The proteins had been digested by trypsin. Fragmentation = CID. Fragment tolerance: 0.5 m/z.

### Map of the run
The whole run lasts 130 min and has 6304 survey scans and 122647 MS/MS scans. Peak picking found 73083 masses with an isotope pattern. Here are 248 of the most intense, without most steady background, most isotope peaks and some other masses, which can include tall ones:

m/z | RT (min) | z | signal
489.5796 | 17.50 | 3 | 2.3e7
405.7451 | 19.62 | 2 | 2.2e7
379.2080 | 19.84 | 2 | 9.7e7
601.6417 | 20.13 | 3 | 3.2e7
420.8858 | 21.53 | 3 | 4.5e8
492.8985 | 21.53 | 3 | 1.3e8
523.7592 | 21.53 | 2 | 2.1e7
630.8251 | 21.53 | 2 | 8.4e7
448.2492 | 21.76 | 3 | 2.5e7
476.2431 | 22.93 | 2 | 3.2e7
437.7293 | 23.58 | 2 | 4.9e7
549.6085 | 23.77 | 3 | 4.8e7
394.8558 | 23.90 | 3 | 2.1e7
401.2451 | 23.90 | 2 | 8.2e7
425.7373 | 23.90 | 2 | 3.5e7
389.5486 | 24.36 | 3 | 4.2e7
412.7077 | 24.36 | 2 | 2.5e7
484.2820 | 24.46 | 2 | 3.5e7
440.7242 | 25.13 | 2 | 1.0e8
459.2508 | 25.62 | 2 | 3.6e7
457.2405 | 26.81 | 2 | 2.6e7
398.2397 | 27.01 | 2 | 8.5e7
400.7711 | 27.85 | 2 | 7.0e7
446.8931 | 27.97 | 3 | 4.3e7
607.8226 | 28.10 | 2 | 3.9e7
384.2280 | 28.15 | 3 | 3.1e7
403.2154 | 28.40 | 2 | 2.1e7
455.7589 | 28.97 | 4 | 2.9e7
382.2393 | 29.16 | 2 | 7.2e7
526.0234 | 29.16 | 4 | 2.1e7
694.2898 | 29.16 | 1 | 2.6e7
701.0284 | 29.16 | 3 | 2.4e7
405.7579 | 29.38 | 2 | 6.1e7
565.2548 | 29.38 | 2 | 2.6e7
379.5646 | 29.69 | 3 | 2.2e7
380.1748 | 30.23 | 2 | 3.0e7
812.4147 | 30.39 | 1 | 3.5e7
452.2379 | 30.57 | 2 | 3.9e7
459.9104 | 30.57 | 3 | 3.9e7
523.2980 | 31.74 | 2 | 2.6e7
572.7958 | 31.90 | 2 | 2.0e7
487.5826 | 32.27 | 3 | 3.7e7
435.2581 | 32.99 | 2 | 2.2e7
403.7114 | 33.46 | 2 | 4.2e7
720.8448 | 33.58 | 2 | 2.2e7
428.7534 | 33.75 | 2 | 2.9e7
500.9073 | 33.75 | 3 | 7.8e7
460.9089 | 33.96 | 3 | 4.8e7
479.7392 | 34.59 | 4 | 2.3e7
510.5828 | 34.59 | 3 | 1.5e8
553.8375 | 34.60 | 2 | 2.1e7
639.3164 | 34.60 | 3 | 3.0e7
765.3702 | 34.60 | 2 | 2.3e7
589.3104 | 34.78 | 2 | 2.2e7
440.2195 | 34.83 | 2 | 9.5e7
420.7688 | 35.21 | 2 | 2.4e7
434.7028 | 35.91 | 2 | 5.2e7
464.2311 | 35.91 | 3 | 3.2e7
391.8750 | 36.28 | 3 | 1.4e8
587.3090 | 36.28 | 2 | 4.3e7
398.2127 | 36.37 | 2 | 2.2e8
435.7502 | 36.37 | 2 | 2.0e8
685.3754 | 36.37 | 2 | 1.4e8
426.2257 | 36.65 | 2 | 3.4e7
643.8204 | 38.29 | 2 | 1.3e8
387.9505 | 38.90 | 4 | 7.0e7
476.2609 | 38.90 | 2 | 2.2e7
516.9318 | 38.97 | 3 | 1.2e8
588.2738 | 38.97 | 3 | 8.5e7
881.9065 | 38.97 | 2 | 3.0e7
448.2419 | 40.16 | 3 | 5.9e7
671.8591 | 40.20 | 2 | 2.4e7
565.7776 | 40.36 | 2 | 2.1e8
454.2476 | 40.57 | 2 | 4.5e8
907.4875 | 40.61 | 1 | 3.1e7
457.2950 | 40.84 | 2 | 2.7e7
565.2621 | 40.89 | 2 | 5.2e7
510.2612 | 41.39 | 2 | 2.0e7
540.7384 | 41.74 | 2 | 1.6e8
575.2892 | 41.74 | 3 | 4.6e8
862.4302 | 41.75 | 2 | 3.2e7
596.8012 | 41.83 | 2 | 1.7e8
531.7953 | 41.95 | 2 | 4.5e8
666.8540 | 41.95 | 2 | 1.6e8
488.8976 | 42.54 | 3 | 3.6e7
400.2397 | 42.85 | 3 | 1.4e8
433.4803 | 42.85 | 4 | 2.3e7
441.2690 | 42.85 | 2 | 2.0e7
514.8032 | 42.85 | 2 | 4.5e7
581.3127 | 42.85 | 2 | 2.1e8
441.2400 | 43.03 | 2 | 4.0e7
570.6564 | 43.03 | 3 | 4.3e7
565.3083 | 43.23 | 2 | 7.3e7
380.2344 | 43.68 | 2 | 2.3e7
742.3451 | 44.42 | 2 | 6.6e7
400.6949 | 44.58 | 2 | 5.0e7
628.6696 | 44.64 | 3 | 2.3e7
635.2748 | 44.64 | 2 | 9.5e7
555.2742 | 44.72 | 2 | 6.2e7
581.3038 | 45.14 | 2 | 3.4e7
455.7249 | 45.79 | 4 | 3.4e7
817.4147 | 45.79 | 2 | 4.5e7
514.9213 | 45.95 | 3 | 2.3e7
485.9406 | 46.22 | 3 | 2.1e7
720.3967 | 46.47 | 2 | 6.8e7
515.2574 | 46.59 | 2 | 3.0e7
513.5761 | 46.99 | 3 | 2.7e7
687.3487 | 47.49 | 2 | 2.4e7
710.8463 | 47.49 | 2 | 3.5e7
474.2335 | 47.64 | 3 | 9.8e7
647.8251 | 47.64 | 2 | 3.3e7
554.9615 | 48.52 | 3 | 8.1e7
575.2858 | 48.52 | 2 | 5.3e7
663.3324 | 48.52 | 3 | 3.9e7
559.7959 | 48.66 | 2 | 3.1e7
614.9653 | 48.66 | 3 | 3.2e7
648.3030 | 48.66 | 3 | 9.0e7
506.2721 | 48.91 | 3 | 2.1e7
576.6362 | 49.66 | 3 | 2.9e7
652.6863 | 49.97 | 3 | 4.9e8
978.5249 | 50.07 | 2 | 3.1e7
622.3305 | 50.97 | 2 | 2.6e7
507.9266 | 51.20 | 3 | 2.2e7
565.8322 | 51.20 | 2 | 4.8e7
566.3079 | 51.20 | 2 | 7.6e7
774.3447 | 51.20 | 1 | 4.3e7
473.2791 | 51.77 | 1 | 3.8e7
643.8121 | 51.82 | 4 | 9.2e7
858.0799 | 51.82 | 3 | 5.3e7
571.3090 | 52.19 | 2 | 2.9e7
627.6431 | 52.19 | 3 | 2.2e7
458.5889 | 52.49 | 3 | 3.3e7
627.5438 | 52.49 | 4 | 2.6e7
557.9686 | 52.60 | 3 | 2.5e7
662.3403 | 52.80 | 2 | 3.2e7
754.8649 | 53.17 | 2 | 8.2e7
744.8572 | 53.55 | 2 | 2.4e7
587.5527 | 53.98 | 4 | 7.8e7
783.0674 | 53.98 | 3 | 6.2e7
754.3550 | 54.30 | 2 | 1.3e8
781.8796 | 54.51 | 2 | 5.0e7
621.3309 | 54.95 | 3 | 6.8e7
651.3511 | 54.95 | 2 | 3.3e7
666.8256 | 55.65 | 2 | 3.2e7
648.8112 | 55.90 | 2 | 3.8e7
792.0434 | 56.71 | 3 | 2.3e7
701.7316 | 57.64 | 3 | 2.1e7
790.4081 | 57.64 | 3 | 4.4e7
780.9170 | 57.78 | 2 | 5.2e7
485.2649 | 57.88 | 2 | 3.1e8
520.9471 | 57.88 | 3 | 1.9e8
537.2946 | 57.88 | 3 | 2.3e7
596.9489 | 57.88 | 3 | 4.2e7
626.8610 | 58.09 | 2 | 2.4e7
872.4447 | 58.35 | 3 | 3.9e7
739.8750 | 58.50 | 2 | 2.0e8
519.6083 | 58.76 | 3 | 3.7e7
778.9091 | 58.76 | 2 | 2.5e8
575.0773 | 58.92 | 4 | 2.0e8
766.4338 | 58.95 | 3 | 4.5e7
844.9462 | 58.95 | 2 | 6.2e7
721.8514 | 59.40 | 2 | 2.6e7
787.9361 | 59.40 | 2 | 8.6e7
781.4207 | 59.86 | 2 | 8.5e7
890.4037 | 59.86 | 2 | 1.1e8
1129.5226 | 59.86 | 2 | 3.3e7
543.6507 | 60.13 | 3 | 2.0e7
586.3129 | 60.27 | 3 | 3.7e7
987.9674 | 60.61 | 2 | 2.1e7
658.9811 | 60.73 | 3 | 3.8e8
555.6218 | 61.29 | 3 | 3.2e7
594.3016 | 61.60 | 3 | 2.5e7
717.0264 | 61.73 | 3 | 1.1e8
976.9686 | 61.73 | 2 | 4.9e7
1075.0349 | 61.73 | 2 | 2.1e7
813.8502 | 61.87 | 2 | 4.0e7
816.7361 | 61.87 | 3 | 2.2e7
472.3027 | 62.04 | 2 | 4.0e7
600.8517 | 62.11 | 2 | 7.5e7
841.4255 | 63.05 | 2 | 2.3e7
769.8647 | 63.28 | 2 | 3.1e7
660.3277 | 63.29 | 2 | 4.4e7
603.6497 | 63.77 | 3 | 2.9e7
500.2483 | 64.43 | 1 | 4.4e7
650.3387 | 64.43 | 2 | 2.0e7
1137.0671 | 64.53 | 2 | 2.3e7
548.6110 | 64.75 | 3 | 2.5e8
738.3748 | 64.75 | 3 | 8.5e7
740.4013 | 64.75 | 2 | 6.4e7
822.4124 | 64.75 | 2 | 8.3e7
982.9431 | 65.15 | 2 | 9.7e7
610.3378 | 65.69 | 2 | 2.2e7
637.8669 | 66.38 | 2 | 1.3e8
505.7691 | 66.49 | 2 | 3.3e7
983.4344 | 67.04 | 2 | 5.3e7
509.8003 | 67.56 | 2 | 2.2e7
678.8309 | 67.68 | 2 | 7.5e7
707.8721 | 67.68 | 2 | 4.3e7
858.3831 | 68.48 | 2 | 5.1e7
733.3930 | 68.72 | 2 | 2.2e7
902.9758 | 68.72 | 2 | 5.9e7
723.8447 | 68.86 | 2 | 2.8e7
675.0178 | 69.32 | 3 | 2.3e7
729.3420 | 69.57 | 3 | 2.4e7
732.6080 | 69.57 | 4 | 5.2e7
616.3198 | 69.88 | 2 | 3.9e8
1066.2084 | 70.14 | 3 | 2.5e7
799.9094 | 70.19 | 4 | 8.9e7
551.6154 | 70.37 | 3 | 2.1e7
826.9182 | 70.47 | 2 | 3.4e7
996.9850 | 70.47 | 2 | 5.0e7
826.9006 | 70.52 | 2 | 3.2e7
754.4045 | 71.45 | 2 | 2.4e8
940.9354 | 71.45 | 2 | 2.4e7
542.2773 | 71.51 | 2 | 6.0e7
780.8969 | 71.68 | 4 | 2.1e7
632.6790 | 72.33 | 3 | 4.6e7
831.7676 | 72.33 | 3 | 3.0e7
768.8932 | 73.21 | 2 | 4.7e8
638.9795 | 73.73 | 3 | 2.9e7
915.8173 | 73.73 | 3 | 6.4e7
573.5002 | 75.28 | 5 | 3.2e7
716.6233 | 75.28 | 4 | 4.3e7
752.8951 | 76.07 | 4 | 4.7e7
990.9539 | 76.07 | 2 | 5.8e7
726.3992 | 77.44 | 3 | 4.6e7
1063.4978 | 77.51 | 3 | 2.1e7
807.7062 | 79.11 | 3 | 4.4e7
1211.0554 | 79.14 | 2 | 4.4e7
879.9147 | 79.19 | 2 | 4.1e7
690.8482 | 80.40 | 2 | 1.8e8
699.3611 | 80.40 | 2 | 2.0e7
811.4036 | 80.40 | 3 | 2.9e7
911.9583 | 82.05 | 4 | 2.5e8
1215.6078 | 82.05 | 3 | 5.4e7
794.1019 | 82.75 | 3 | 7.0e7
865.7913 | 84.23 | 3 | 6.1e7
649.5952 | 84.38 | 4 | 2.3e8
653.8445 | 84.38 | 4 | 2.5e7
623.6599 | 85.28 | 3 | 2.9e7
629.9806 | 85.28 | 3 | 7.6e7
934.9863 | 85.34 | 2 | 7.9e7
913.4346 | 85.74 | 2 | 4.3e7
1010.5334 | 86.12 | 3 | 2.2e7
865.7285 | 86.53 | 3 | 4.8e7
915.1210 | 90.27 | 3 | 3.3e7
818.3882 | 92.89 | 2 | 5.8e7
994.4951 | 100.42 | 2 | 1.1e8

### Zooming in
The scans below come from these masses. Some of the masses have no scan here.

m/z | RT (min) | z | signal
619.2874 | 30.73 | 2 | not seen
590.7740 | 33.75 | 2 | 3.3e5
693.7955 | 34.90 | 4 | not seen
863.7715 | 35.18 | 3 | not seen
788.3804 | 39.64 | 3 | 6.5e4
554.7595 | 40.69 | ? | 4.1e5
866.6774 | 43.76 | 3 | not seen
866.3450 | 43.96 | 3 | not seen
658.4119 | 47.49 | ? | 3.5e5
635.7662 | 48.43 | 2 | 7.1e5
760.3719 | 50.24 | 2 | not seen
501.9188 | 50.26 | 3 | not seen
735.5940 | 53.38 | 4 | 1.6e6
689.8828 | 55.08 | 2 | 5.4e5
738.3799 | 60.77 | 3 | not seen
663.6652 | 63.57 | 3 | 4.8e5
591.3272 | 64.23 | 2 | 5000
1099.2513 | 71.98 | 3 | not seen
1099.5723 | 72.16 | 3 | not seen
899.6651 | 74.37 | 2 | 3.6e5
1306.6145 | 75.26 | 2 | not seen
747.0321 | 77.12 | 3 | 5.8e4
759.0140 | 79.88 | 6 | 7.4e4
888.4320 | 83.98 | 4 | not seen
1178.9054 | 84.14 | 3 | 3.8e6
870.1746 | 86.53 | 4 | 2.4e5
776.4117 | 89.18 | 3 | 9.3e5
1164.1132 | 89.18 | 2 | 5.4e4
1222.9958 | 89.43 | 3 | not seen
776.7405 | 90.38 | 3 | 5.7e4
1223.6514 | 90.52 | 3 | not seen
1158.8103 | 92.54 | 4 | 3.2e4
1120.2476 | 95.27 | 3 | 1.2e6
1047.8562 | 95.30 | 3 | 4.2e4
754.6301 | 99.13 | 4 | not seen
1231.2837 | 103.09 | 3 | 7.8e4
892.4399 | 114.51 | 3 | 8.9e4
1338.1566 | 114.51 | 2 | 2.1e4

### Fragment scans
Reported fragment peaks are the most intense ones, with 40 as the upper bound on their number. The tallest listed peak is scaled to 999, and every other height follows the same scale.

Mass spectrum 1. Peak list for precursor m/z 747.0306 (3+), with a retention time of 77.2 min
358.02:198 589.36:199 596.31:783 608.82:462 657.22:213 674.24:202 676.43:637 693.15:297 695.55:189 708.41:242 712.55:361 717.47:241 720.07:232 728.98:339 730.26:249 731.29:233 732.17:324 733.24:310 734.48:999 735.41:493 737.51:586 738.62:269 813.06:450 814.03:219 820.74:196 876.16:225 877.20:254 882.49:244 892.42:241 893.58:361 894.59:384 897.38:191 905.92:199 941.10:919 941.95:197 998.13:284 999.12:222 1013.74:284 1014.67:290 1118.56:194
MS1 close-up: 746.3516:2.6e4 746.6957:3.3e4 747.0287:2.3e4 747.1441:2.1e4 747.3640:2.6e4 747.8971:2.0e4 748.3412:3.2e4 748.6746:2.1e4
Assignments: none made
ID: not identified

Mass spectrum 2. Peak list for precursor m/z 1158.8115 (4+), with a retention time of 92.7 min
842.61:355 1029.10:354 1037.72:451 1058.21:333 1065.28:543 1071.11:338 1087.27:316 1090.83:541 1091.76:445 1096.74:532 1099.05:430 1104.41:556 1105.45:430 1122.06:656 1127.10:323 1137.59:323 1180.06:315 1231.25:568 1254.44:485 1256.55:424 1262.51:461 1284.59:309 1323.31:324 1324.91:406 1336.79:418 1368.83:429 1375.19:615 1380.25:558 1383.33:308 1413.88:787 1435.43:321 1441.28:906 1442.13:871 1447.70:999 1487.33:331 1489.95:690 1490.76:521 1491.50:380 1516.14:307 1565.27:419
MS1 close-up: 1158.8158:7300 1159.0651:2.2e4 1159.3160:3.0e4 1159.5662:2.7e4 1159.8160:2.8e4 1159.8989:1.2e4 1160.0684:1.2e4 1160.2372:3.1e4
Assignments: y11 (1254.44), y20++ (1099.05)
ID: IYKNPVYEDFNFTEAPMFTQPLVNTYAIAGYNATLNC[+57.0215]SVR, 60%

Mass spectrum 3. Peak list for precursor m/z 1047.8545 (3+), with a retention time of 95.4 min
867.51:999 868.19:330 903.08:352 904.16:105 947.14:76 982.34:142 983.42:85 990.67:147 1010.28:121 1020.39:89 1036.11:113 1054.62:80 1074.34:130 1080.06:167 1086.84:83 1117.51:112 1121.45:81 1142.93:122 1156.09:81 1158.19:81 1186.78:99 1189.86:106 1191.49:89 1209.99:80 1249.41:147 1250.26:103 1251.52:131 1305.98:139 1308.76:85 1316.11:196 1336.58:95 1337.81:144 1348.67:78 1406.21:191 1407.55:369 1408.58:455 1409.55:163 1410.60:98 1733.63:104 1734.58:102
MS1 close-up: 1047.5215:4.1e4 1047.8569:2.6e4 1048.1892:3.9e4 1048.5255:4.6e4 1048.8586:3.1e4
Assignments: y10 (1121.45), y11 +Q (1249.41), y12 +V (1348.67), y15 +PQC[+57.0215] (1733.63), y15++ (867.51), y16++ +A (903.08), y19++ +APW (1080.06), b8 (982.34), b11 +APW (1336.58), b12 +A (1407.55), b17++ (1010.28), b22++ or y22-H2O++ (1305.98), b8 M+1 (983.42), y11 M+1 (1250.26), y15 M+1 (1734.58)
ID: SLLVVHFWAPWAPQC[+57.0215]VQMNDVMAELAK at M+1, 75%

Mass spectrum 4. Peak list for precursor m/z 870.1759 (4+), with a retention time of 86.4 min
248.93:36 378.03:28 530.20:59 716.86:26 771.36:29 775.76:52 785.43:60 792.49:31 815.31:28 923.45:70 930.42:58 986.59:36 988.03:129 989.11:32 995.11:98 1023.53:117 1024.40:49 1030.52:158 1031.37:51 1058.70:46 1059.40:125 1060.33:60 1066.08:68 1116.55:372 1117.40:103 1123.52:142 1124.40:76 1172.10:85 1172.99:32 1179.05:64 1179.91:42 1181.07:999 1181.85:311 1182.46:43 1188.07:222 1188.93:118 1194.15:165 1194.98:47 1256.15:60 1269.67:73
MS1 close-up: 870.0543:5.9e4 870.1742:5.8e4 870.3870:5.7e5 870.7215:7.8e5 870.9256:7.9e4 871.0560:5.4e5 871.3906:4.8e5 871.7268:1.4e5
Assignments: y7 (771.36), y21++ (1123.52), y29-H2O+++ (1023.53), y31+++ or b10-H2O (1116.55)
ID: MFIIDKVDGDVCSLNEFSITGSTYAPEGEVLK, 45%

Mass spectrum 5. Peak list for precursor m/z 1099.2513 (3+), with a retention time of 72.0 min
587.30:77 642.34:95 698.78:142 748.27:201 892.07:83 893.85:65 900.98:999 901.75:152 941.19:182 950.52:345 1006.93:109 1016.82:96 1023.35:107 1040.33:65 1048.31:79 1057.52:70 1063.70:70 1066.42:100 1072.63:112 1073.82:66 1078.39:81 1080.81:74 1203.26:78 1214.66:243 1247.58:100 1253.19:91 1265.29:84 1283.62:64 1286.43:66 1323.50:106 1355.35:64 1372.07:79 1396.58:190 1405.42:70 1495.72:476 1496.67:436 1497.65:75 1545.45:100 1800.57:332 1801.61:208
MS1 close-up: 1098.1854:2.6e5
Assignments: y5 (587.30), y14 (1545.45), y17 +PAS (1800.57), y17++ (900.98), y18++ +V (950.52), y19++ +I (1006.93), y20++ +I (1063.70), y30+++ (1066.42), b10 (1057.52), b12 +LI (1283.62), b12++ (642.34), b13 +I (1396.58), b13++ (698.78), b14 +V (1495.72), b14++ (748.27), y18-H2O++ (941.19), b10-NH3 (1040.33), y17-H2O++ or y17-NH3++ (892.07), b20-NH3++ or b20-H2O++ (1016.82), b14 M+1 (1496.67), y17 M+1 (1801.61)
ID: VVIKEDGTQSLIIVPASPSDSGEWTVVAQNR, 60%

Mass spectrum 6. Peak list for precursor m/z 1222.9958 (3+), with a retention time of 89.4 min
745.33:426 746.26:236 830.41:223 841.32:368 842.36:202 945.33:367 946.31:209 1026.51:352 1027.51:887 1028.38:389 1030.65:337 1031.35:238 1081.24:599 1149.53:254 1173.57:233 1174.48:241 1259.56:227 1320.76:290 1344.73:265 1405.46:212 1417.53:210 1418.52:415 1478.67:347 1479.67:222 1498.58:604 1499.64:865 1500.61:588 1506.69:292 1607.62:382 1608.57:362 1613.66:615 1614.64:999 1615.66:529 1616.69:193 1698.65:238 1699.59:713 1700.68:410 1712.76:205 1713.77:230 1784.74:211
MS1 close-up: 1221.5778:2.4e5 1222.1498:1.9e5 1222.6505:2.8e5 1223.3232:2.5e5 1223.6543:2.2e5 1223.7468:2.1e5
Assignments: y7 (841.32), y8 +W (1027.51), y12 (1478.67), y18++ (1081.24), y23++ (1344.73), b10 (1149.53), b13 +QTQ (1506.69), b23++ (1320.76), y17++ or b18++ (1030.65), y21++ or b11-H2O (1259.56), b14 or y13 (1607.62), y7 M+1 (842.36), y8 M+1 (1028.38), y12 M+1 (1479.67)
ID: LQVFLNTYGIQTQTPQQVEPIQIWPQQELVK, 90%

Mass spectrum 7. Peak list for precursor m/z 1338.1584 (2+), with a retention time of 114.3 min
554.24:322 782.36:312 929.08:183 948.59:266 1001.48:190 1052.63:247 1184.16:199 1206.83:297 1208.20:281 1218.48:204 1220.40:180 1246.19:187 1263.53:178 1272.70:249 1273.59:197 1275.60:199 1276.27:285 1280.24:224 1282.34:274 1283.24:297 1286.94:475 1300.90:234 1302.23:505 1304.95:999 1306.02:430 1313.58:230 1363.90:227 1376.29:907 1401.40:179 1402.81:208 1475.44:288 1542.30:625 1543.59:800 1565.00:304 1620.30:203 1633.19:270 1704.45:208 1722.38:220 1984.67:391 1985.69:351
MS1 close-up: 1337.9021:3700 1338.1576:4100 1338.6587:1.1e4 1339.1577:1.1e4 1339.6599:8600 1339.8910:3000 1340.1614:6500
Assignments: y4 (554.24), y6 +ID (782.36), y7 +F (929.08), y10 +FQA (1275.60), y11 +T (1376.29), y12 +V (1475.44), y18 (1984.67), y22-H2O++ (1206.83), b13-NH3 (1282.34), y18 M+1 (1985.69)
ID: IMTMVDPNAAGVVTFQAFIDFMTR, 90%

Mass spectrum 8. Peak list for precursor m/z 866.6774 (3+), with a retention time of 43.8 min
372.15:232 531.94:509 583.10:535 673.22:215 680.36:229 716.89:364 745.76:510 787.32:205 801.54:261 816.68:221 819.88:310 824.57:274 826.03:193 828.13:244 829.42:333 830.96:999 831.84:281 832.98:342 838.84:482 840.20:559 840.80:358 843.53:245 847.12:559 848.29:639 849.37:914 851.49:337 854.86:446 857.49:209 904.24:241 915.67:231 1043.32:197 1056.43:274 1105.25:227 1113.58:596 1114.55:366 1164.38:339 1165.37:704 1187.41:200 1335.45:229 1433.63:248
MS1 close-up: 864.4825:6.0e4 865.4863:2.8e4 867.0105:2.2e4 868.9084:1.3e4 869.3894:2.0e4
Assignments: y3 +PQK (372.15), y4 +C[+57.0215] (531.94), y10 (1164.38), y16++ (848.29), b10 (1105.25), b14 (1433.63), b15++ +G (745.76), b17++ +DA (838.84), b21++ (1113.58), y7-NH3 (904.24), a6 (673.22)
ID: VPNFDQSDSDGDGVGDAC[+57.0215]DNC[+57.0215]PQK at M+1, 40% / VPNFDQSDSDGDGVGDAC[+57.0215]DN[+0.9840]C[+57.0215]PQK, 5%

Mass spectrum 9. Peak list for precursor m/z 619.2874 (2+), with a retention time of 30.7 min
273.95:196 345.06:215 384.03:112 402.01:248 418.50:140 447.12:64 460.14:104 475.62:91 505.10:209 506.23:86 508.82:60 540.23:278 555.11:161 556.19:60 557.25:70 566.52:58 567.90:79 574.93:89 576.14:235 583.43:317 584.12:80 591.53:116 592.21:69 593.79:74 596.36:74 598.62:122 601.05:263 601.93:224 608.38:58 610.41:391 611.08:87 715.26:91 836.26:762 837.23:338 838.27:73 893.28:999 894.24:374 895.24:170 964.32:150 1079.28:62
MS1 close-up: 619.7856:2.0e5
Assignments: y4 (505.10), y5 +A (576.14), y7 +PY (836.26), y7++ (418.50), y8 +G (893.28), y8++ (447.12), y9 +A (964.32), y10 +D (1079.28), y10++ (540.23), y11++ +S (583.43), b3 +ASD (273.95), b5 +AG (402.01), b5-H2O (384.03), b8-H2O (715.26), y3 or b4 (345.06), parent-H2O++ (610.41), y4 M+1 (506.23), y7 M+1 (837.23), y8 M+1 (894.24)
ID: ASDAGPYAC[+57.0215]VAR, 99%

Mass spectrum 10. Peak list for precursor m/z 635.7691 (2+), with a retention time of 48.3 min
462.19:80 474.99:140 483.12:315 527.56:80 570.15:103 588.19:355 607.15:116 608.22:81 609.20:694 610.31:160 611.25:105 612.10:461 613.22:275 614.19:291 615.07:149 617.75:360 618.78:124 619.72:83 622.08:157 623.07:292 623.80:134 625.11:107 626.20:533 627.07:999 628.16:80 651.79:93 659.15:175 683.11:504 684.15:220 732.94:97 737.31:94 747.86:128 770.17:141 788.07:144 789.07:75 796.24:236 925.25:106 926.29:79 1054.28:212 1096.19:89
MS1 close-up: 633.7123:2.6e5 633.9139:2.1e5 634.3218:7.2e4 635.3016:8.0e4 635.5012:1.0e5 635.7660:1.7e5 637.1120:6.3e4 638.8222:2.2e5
Assignments: y3 +C[+57.0215]FR[+0.9840] (483.12), y4 +E (612.10), y5 +A (683.11), y6 +L (796.24), y7 +E (925.25), y8 +E (1054.28), y8++ (527.56), b4 (474.99), b5 +L (588.19), b6 +A (659.15), b7 +E (788.07), b5-H2O (570.15), b7-H2O (770.17), parent-H2O++ (627.07), y5 M+1 (684.15), b7 M+1 (789.07), y7 M+1 (926.29)
ID: SEEELAEC[+57.0215]FR[+0.9840], 30%

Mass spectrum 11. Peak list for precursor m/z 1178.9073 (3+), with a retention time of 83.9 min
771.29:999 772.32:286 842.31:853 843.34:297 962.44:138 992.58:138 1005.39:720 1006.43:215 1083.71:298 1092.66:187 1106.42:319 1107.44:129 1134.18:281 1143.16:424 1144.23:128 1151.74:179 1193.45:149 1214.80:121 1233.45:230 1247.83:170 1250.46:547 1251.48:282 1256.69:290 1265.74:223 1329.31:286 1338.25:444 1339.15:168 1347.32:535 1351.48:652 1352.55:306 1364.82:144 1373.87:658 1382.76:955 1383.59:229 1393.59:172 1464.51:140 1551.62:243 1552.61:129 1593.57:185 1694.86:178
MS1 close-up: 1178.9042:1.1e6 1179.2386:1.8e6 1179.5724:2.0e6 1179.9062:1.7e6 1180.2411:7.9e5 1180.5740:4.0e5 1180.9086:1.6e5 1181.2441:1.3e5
Assignments: y7 (771.29), y8 +A (842.31), y9 +Y (1005.39), y10 +T (1106.42), y11 +S (1193.45), y12 +G (1250.46), y13 +T (1351.48), y14 +I (1464.51), y15 +S (1551.62), y21++ (1151.74), b11 (1233.45), b12 +C[+57.0215] (1393.59), b14 +SL (1593.57), b17++ +NEF (992.58), b19++ +SI (1092.66), b20++ +T (1143.16), b22++ +GS (1214.80), b23++ +T (1265.74), b24++ +Y (1347.32), b25++ +A (1382.76), b31++ (1694.86), b23-H2O++ (1256.69), b8 or y18-H2O++ (962.44), y7 M+1 (772.32), y8 M+1 (843.34), y9 M+1 (1006.43), y10 M+1 (1107.44), y12 M+1 (1251.48), y13 M+1 (1352.55), y15 M+1 (1552.61)
ID: MFIIDKVDGDVC[+57.0215]SLNEFSITGSTYAPEGEVLK, 90%

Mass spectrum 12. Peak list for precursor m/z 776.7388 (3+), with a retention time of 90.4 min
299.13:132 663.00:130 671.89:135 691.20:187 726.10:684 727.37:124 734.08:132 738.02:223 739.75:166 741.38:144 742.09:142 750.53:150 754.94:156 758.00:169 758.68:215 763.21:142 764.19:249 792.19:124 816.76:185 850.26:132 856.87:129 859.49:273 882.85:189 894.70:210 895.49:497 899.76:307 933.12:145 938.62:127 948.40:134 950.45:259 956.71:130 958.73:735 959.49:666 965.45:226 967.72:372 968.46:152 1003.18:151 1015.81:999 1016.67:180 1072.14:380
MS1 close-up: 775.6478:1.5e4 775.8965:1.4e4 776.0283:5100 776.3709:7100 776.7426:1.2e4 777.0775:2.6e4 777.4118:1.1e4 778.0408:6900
Assignments: y8 (948.40), y16++ (958.73), y17++ +L (1015.81), y18++ +L (1072.14), b3 +ANL (299.13), b12++ (691.20), b13++ +A (726.10), b9-NH3 (965.45), y14++ or y7-H2O (859.49)
ID: ANLLQAEIEELRATLEQ[+0.9840]TER, 80% / ANLLQ[+0.9840]AEIEELRATLEQTER, 5%
The doubt is over which residue is modified.

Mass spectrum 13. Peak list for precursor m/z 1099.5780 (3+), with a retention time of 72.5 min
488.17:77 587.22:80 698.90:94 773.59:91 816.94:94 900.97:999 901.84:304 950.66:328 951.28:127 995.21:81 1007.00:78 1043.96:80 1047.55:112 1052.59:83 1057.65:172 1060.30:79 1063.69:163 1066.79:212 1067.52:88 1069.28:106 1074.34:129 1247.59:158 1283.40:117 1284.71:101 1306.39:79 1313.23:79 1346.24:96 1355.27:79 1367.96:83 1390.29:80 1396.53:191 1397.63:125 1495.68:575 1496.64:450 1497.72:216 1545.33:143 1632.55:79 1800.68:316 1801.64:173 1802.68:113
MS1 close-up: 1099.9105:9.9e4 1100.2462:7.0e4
Assignments: y4 (488.17), y5 +V (587.22), y14 (1545.33), y14++ (773.59), y15 +S (1632.55), y15++ (816.94), y17 +PA (1800.68), y17++ (900.97), y18++ +V (950.66), y19++ +I (1007.00), y20++ +I (1063.69), y25++ (1306.39), b12 (1283.40), b13 +I (1396.53), b13++ (698.90), b14 +V (1495.68), b21++ (1069.28), b26-H2O++ (1346.24), b13 M+1 (1397.63), b14 M+1 (1496.64), y17 M+1 (1801.64)
ID: VVIKEDGTQSLIIVPASPSDSGEWTVVAQNR at M+1, 90%

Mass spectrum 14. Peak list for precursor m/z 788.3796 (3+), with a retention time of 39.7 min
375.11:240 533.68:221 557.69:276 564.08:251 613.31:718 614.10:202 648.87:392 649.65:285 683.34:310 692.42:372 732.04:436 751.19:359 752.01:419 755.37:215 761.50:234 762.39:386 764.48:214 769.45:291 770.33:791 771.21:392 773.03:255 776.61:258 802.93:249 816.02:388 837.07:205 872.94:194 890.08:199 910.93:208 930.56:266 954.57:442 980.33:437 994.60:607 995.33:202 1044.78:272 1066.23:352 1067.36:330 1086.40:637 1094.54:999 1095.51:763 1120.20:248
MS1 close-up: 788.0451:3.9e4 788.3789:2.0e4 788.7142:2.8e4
Assignments: y3 +TVR (375.11), y9++ (533.68), y14++ (761.50), b11++ (613.31), b12++ +A (648.87), b13++ +S (692.42), b15++ +C[+57.0215]S (816.02), b16++ +N (872.94), b17++ +D (930.56), b18++ +Q (994.60), b19++ +T (1044.78), b20++ +V (1094.54), y9 or y19++ (1066.23)
ID: MVRPNQDGTLIASC[+57.0215]SNDQTVR at M+1, 90%

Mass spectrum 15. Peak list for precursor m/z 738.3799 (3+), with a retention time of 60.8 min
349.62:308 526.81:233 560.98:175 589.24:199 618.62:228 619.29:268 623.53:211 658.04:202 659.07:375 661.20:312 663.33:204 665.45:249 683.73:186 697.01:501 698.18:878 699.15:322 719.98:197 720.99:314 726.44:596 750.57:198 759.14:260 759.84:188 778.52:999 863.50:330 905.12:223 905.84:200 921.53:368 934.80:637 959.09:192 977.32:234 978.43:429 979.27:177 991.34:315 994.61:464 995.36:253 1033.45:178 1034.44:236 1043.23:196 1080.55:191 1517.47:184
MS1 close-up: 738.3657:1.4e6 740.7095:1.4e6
Assignments: y6 (726.44), y10++ (526.81), y12++ +PS (619.29), y13++ +R (697.01), y14++ +Y (778.52), y16++ +GI (863.50), y18++ +DD (978.43), y19++ +E (1043.23), b7 (658.04), b9 +YR (977.32), b13++ (665.45), b18-H2O++ (905.12)
ID: GAEDDGIYRPSPAGTPLELVR, 90%

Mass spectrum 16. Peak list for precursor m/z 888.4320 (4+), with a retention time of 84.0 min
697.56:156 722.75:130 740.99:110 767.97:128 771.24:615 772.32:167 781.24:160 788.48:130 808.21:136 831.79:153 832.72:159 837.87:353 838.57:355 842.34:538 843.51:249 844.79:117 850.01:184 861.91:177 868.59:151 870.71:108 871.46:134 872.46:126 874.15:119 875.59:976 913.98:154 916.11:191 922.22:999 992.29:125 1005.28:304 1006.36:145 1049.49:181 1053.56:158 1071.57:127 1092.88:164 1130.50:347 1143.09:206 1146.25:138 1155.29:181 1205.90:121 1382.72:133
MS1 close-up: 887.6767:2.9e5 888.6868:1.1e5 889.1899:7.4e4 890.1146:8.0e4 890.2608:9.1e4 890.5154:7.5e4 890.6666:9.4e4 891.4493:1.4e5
Compared with scan 11, the neutral mass is about 16.00 Da heavier. The peaks in common include that scan's y7, y8 and y9.
Assignments: y7 (771.24), y8 +A (842.34), y9 +Y (1005.28), y16++ (850.01), y20++ (1071.57), y7 M+1 (772.32), y8 M+1 (843.51), y9 M+1 (1006.36)
ID: M[+15.9949]FIIDKVDGDVC[+57.0215]SLNEFSITGSTYAPEGEVLK, 60%

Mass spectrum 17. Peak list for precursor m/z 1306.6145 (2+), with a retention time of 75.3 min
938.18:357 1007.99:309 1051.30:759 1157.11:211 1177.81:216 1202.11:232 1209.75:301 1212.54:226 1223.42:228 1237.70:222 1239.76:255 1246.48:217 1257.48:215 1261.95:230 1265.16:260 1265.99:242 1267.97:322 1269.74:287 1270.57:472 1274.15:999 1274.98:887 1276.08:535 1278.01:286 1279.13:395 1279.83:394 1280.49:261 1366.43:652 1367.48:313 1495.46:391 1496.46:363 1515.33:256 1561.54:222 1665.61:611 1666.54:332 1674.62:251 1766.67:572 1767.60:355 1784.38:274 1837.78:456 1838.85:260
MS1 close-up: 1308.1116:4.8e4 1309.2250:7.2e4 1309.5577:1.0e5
Assignments: y9 (938.18), y10 +L (1051.30), y13 +SDI (1366.43), y14 +E (1495.46), y16 +GL (1665.61), y17 +T (1766.67), y18 +A (1837.78), b12 (1246.48), b15 +SDI (1561.54), b16 +L (1674.62), y13 M+1 (1367.48), y14 M+1 (1496.46), y16 M+1 (1666.54), y17 M+1 (1767.60), y18 M+1 (1838.85)
ID: LEC[+57.0215]IATSATGLESDILC[+57.0215]DSVEGGSK, 90%

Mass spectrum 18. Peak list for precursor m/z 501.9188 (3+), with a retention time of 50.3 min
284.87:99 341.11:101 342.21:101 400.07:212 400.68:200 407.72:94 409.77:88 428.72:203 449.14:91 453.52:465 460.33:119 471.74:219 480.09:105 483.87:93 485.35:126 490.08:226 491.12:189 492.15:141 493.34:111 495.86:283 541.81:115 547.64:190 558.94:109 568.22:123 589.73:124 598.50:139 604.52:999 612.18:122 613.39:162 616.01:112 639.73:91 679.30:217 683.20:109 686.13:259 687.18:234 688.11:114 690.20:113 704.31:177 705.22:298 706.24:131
Assignments: y6 (705.22), y7++ +L (409.77), b8++ (428.72), b10++ +MQ[+0.9840] (558.94), b12++ +LQ (679.30), y6 M+1 (706.24)
ID: IEDEQALGMQ[+0.9840]LQK, 15% / IEDEQALGMQLQ[+0.9840]K, 10% / IEDEQ[+0.9840]ALGMQLQK, 5%
The doubt is over which residue is modified.

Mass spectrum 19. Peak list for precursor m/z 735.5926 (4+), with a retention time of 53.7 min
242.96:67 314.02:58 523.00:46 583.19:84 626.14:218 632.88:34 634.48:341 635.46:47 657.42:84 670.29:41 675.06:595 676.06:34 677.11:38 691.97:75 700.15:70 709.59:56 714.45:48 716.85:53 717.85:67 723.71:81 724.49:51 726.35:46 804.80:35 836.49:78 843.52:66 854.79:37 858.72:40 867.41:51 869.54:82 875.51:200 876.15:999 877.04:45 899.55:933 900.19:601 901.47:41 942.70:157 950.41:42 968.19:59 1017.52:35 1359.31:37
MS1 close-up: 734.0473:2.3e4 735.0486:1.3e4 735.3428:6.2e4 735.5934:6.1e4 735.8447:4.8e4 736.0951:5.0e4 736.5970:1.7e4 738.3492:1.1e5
Assignments: y11++ (634.48), y12++ +D (691.97), y18+++ (700.15), y22+++ (843.52), y25+++ +EAP (942.70), b2 +LE (242.96), b3 +A (314.02), b15++ (836.49), y23+++ or b16-H2O++ (876.15), y24+++ or b24+++ (899.55)
ID: LEAPDADELPRSDFDPGQDTYQHPPK at M+1, 45%

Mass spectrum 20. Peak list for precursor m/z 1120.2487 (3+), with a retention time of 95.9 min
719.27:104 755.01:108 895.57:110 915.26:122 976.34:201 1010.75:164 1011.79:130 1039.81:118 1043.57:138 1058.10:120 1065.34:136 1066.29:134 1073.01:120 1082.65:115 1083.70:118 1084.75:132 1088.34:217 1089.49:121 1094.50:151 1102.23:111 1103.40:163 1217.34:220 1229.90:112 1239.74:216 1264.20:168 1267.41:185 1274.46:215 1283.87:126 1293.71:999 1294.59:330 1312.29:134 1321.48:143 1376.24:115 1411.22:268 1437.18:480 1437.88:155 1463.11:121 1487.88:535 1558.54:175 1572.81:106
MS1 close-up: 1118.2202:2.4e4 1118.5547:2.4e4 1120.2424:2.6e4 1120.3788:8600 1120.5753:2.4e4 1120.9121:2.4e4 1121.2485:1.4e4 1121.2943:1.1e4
Assignments: y9 (976.34), y23++ (1293.71), y26++ +SSI (1437.18), y27++ +T (1487.88), y29++ +GL (1572.81), b24++ (1264.20)
ID: LTGLTSSIPDMILGHLFSQEELSGN[+0.9840]SELIQK, 50% / LTGLTSSIPDMILGHLFSQEELSGNSELIQ[+0.9840]K, 30%
The doubt is over which residue is modified.

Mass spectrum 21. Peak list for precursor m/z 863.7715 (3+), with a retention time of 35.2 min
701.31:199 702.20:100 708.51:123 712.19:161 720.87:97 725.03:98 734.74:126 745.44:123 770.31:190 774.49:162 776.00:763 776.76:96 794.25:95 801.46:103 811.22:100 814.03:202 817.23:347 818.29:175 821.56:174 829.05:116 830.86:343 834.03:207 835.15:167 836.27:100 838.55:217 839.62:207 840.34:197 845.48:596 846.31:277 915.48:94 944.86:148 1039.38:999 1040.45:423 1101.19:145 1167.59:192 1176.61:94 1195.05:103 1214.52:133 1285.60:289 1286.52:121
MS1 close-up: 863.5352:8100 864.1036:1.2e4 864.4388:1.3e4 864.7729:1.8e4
Assignments: y7 (701.31), y10 +PLQ (1039.38), y11 +Q (1167.59), b8 (915.48), b11 +GEI (1214.52), b12 +A (1285.60), b14++ +HQ (776.00), b17++ +PLQ (944.86), b7-NH3 (770.31), y7 M+1 (702.20), y10 M+1 (1040.45), b12 M+1 (1286.52)
ID: [-17.0265]-QGHREPVQGEIAHQPLQPTGPSSR, 90%

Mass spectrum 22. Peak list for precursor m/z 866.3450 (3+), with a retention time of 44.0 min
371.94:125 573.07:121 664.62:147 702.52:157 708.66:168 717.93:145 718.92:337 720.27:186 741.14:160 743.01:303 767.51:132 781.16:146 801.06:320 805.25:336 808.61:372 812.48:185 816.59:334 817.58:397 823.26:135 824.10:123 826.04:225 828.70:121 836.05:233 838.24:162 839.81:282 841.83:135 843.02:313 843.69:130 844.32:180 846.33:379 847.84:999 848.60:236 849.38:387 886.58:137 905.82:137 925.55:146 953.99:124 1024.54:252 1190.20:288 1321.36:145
Assignments: y16++ (847.84), y17++ +D (905.82), b20-H2O++ (1024.54)
ID: VPNFDQSDSDGDGVGDAC[+57.0215]DNC[+57.0215]PQK, 60%

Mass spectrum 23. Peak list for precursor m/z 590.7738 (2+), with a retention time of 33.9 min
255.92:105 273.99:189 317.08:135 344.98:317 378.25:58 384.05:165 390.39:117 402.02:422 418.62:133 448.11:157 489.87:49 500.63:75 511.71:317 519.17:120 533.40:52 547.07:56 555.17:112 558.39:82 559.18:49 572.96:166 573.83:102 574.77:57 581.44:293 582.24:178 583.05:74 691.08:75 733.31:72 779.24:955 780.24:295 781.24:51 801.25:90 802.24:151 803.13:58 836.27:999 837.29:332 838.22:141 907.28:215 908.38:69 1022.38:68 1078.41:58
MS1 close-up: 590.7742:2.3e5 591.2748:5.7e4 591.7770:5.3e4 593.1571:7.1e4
Against scan 9, this peptide measures about 57.03 Da lighter. The peaks in common include that scan's b3 and b5. Shifted by that mass, divided by the ion's charge: scan 9's y4 to 448.11, y5 to 519.17, y7 to 779.24, y7++ to 390.39, y8 to 836.27.
Assignments: y4 (448.11), y5 +A (519.17), y7 +PY (779.24), y7++ (390.39), y8 +G (836.27), y8++ (418.62), y9 +A (907.28), y10 +D (1022.38), y10++ (511.71), y11++ +S (555.17), b3 +ASD (273.99), b4 +A (344.98), b5 +G (402.02), b8 +PYA (733.31), b3-H2O (255.92), b5-H2O (384.05), a4 (317.08), parent-H2O++ (581.44), y7 M+1 (780.24), y8 M+1 (837.29), y9 M+1 (908.38)
ID: ASDAGPYACVAR, 99%

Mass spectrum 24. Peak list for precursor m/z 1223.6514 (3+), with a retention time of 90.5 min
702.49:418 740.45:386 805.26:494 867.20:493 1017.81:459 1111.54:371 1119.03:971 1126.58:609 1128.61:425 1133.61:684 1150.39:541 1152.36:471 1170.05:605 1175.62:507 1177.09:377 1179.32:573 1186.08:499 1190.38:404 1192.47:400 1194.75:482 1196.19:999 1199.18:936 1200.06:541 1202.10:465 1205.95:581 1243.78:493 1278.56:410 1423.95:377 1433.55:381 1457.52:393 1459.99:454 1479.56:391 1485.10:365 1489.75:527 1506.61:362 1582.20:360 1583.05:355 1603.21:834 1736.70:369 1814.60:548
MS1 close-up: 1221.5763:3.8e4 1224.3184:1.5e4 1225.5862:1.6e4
Assignments: none made
ID: unidentified

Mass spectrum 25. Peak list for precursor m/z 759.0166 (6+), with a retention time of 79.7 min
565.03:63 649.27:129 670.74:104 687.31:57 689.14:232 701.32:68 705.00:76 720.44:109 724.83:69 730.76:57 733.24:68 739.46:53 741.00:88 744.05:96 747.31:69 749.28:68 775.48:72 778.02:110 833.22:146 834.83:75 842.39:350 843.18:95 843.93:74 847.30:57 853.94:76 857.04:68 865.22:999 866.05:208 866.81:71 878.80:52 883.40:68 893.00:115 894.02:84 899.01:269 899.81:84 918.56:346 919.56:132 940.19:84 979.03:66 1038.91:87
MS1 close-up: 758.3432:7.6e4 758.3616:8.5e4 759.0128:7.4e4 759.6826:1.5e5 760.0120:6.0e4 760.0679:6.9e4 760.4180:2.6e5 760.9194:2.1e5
Assignments: y22+++ (865.22), y23+++ +C[+57.0215] (918.56), b12++ (670.74), b13++ +V (720.44), b14++ +D (778.02), b15++ +E (842.39), b16++ +I (899.01), b17++ +C[+57.0215] (979.03)
ID: DEGGRHEISPFDVDEIC[+57.0215]PISLHEMQAHIFHMENLSMDGR, 90%

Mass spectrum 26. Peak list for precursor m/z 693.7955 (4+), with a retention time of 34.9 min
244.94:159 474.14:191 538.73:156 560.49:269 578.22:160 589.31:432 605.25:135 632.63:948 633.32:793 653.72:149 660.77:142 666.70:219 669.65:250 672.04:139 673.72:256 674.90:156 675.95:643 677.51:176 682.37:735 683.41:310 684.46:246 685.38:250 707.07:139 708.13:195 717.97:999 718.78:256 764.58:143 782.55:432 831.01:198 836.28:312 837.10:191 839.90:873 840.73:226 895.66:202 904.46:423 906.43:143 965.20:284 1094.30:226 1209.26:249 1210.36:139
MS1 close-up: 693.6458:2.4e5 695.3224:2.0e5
Assignments: y9++ (589.31), y10++ +S (632.63), y11++ +V (682.37), y12++ +A (717.97), y13++ +E (782.55), y14++ +D (839.90), y14+++ (560.49), y15++ +E (904.46), b5 (578.22), b6 +E (707.07), b7 +E (836.28), b8 +E (965.20), b9 +E (1094.30), b10 +D (1209.26), b10++ (605.25), b11++ +E (669.65), y14-H2O++ (831.01), b11-H2O++ (660.77), y7++ or b8-H2O++ (474.14), y8++ or b9-H2O++ (538.73), b7 M+1 (837.10), b10 M+1 (1210.36)
ID: [-17.0265]-QSHQNEEEEDEAVSTEHWHQSPR, 99%

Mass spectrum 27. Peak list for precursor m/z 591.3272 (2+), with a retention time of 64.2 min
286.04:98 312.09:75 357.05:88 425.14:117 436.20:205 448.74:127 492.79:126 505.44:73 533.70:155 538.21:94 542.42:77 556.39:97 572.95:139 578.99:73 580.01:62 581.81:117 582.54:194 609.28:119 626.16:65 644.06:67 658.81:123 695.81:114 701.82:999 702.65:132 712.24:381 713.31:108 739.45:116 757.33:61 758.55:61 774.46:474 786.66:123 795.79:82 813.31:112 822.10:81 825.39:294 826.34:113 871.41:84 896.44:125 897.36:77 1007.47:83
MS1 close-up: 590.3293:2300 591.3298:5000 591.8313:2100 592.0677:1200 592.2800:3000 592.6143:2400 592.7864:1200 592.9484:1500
Assignments: y2 +HR (312.09), y3 +I (425.14), y4 +L (538.21), y5 +A (609.28), y6 +C (712.24), y7 +L (825.39), y8 +A (896.44), y8++ (448.74), y9++ +L (505.44), y10++ +G (533.70), b3 +DGL (286.04), b4 +A (357.05), b8 (757.33), b10 +IH (1007.47), b7-H2O (626.16), parent-H2O++ (582.54), y6 M+1 (713.31), y7 M+1 (826.34), y8 M+1 (897.36)
ID: DGLALCALIHR, 99%

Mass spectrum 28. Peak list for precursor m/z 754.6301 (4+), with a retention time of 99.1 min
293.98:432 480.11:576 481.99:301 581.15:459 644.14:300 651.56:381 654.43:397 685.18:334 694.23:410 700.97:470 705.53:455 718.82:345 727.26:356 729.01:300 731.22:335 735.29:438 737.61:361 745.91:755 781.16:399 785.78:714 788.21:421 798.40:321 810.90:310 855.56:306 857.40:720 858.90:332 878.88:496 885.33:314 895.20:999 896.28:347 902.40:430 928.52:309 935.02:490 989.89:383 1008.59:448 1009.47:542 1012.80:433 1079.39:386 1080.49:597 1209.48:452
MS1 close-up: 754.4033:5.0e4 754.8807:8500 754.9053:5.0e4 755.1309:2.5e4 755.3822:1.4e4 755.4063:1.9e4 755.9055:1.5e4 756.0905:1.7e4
Assignments: y6 (644.14), y7 +S (731.22), b9 (902.40), y17++ or b17++ (857.40)
ID: MGVEAVMALLEGTPDTPACVVSLSGNQAVR, 50% / AADEALNAM[+15.9949]PSNGSHRLIEGVHPGSLVEK, 5%
Another sequence also explains some of the peaks.

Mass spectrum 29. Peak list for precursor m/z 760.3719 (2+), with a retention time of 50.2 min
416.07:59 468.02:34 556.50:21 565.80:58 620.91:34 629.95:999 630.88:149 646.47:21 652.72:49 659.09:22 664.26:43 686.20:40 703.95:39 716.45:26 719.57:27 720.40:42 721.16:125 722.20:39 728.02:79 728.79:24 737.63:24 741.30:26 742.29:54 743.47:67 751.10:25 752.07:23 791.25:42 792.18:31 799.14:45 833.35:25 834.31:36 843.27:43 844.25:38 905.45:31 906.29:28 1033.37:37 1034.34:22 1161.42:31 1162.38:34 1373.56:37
Assignments: y5 (664.26), y6 +G (721.16), y7 +L (834.31), y8 +A (905.45), y9 +Q (1033.37), y10 +E (1162.38), b6 (686.20), b7 +L (799.14), b12 (1373.56), y11-H2O++ (629.95), y6 M+1 (722.20), y9 M+1 (1034.34)
ID: IEDEQALGM[+15.9949]QLQ[+0.9840]K, 55% / IEDEQALGM[+15.9949]Q[+0.9840]LQK, 40%
The doubt is over which residue is modified.

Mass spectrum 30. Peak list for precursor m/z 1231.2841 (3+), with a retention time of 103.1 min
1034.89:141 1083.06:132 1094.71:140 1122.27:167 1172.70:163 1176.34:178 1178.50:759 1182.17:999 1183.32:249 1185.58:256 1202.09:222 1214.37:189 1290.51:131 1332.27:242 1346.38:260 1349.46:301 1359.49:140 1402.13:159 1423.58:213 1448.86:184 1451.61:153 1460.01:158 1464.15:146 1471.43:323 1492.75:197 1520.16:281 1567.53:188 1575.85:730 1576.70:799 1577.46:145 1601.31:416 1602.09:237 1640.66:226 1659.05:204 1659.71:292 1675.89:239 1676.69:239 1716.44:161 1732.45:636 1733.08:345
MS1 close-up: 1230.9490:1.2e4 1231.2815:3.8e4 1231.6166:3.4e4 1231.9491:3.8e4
Assignments: y27++ (1575.85), y28++ +E (1640.66), y29++ +A (1675.89), y30++ +L (1732.45), b25++ (1402.13), b27++ +HV (1520.16), b28++ +Y (1601.31), b29++ +D (1659.05), b31+++ +NI (1182.17), b20-H2O++ (1083.06)
ID: VQLAEPELEQAAHLIQALNNYEDVIHVYDNIE at M+1, 80%

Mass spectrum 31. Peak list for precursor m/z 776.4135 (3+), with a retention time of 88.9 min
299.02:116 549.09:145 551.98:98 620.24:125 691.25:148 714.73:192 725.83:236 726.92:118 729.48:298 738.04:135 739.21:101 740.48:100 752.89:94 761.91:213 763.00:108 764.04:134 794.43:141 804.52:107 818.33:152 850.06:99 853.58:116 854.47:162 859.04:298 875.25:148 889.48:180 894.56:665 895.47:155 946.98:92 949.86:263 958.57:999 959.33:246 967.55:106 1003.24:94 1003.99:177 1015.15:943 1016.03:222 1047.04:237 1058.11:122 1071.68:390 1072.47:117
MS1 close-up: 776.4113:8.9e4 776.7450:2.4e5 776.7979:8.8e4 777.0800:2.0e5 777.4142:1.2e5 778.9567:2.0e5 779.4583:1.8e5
Assignments: y12++ (738.04), y13++ +I (794.43), y14++ +E (859.04), y15++ +A (894.56), y16++ +Q (958.57), y17++ +L (1015.15), y18++ +L (1071.68), y19+++ +N (752.89), b3 +ANL (299.02), b7 (740.48), b8 +I (853.58), b12++ (691.25)
ID: ANLLQAEIEELRATLEQTER, 90%

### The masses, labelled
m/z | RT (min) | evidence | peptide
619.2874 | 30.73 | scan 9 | ASDAGPYAC[+57.0215]VAR
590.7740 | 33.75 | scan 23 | ASDAGPYACVAR
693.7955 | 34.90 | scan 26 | [-17.0265]-QSHQNEEEEDEAVSTEHWHQSPR
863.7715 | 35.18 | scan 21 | [-17.0265]-QGHREPVQGEIAHQPLQPTGPSSR
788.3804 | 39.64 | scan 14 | MVRPNQDGTLIASC[+57.0215]SNDQTVR at M+1
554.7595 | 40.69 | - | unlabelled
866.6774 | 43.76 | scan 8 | VPNFDQSDSDGDGVGDAC[+57.0215]DNC[+57.0215]PQK at M+1 (only a guess)
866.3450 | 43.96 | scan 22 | VPNFDQSDSDGDGVGDAC[+57.0215]DNC[+57.0215]PQK (uncertain)
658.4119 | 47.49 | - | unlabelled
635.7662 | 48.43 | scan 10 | SEEELAEC[+57.0215]FR[+0.9840] (only a guess)
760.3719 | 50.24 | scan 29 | IEDEQALGM[+15.9949]QLQ[+0.9840]K (site uncertain)
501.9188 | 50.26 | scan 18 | IEDEQALGMQ[+0.9840]LQK (only a guess)
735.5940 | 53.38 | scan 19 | LEAPDADELPRSDFDPGQDTYQHPPK at M+1 (only a guess)
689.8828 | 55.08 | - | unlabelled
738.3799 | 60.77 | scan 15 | GAEDDGIYRPSPAGTPLELVR
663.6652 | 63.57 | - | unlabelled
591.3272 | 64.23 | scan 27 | DGLALCALIHR
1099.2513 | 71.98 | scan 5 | VVIKEDGTQSLIIVPASPSDSGEWTVVAQNR (uncertain)
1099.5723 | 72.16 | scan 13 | VVIKEDGTQSLIIVPASPSDSGEWTVVAQNR at M+1
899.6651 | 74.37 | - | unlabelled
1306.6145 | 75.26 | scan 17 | LEC[+57.0215]IATSATGLESDILC[+57.0215]DSVEGGSK
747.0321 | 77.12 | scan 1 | unlabelled
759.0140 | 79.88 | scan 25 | DEGGRHEISPFDVDEIC[+57.0215]PISLHEMQAHIFHMENLSMDGR
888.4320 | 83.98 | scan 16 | M[+15.9949]FIIDKVDGDVC[+57.0215]SLNEFSITGSTYAPEGEVLK (uncertain)
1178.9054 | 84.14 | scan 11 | MFIIDKVDGDVC[+57.0215]SLNEFSITGSTYAPEGEVLK
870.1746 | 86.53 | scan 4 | MFIIDKVDGDVCSLNEFSITGSTYAPEGEVLK (only a guess)
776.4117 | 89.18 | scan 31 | ANLLQAEIEELRATLEQTER
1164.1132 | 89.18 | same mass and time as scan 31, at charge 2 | ANLLQAEIEELRATLEQTER
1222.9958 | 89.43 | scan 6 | LQVFLNTYGIQTQTPQQVEPIQIWPQQELVK
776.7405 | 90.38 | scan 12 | ANLLQAEIEELRATLEQ[+0.9840]TER (site uncertain)
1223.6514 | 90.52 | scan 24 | unlabelled
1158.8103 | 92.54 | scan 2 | IYKNPVYEDFNFTEAPMFTQPLVNTYAIAGYNATLNC[+57.0215]SVR (uncertain)
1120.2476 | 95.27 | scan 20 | LTGLTSSIPDMILGHLFSQEELSGN[+0.9840]SELIQK (uncertain)
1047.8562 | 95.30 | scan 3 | SLLVVHFWAPWAPQC[+57.0215]VQMNDVMAELAK at M+1 (uncertain)
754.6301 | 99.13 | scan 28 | MGVEAVMALLEGTPDTPACVVSLSGNQAVR (uncertain)
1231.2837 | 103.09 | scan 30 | VQLAEPELEQAAHLIQALNNYEDVIHVYDNIE at M+1 (uncertain)
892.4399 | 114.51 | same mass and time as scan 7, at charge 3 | IMTMVDPNAAGVVTFQAFIDFMTR
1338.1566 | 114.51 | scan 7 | IMTMVDPNAAGVVTFQAFIDFMTR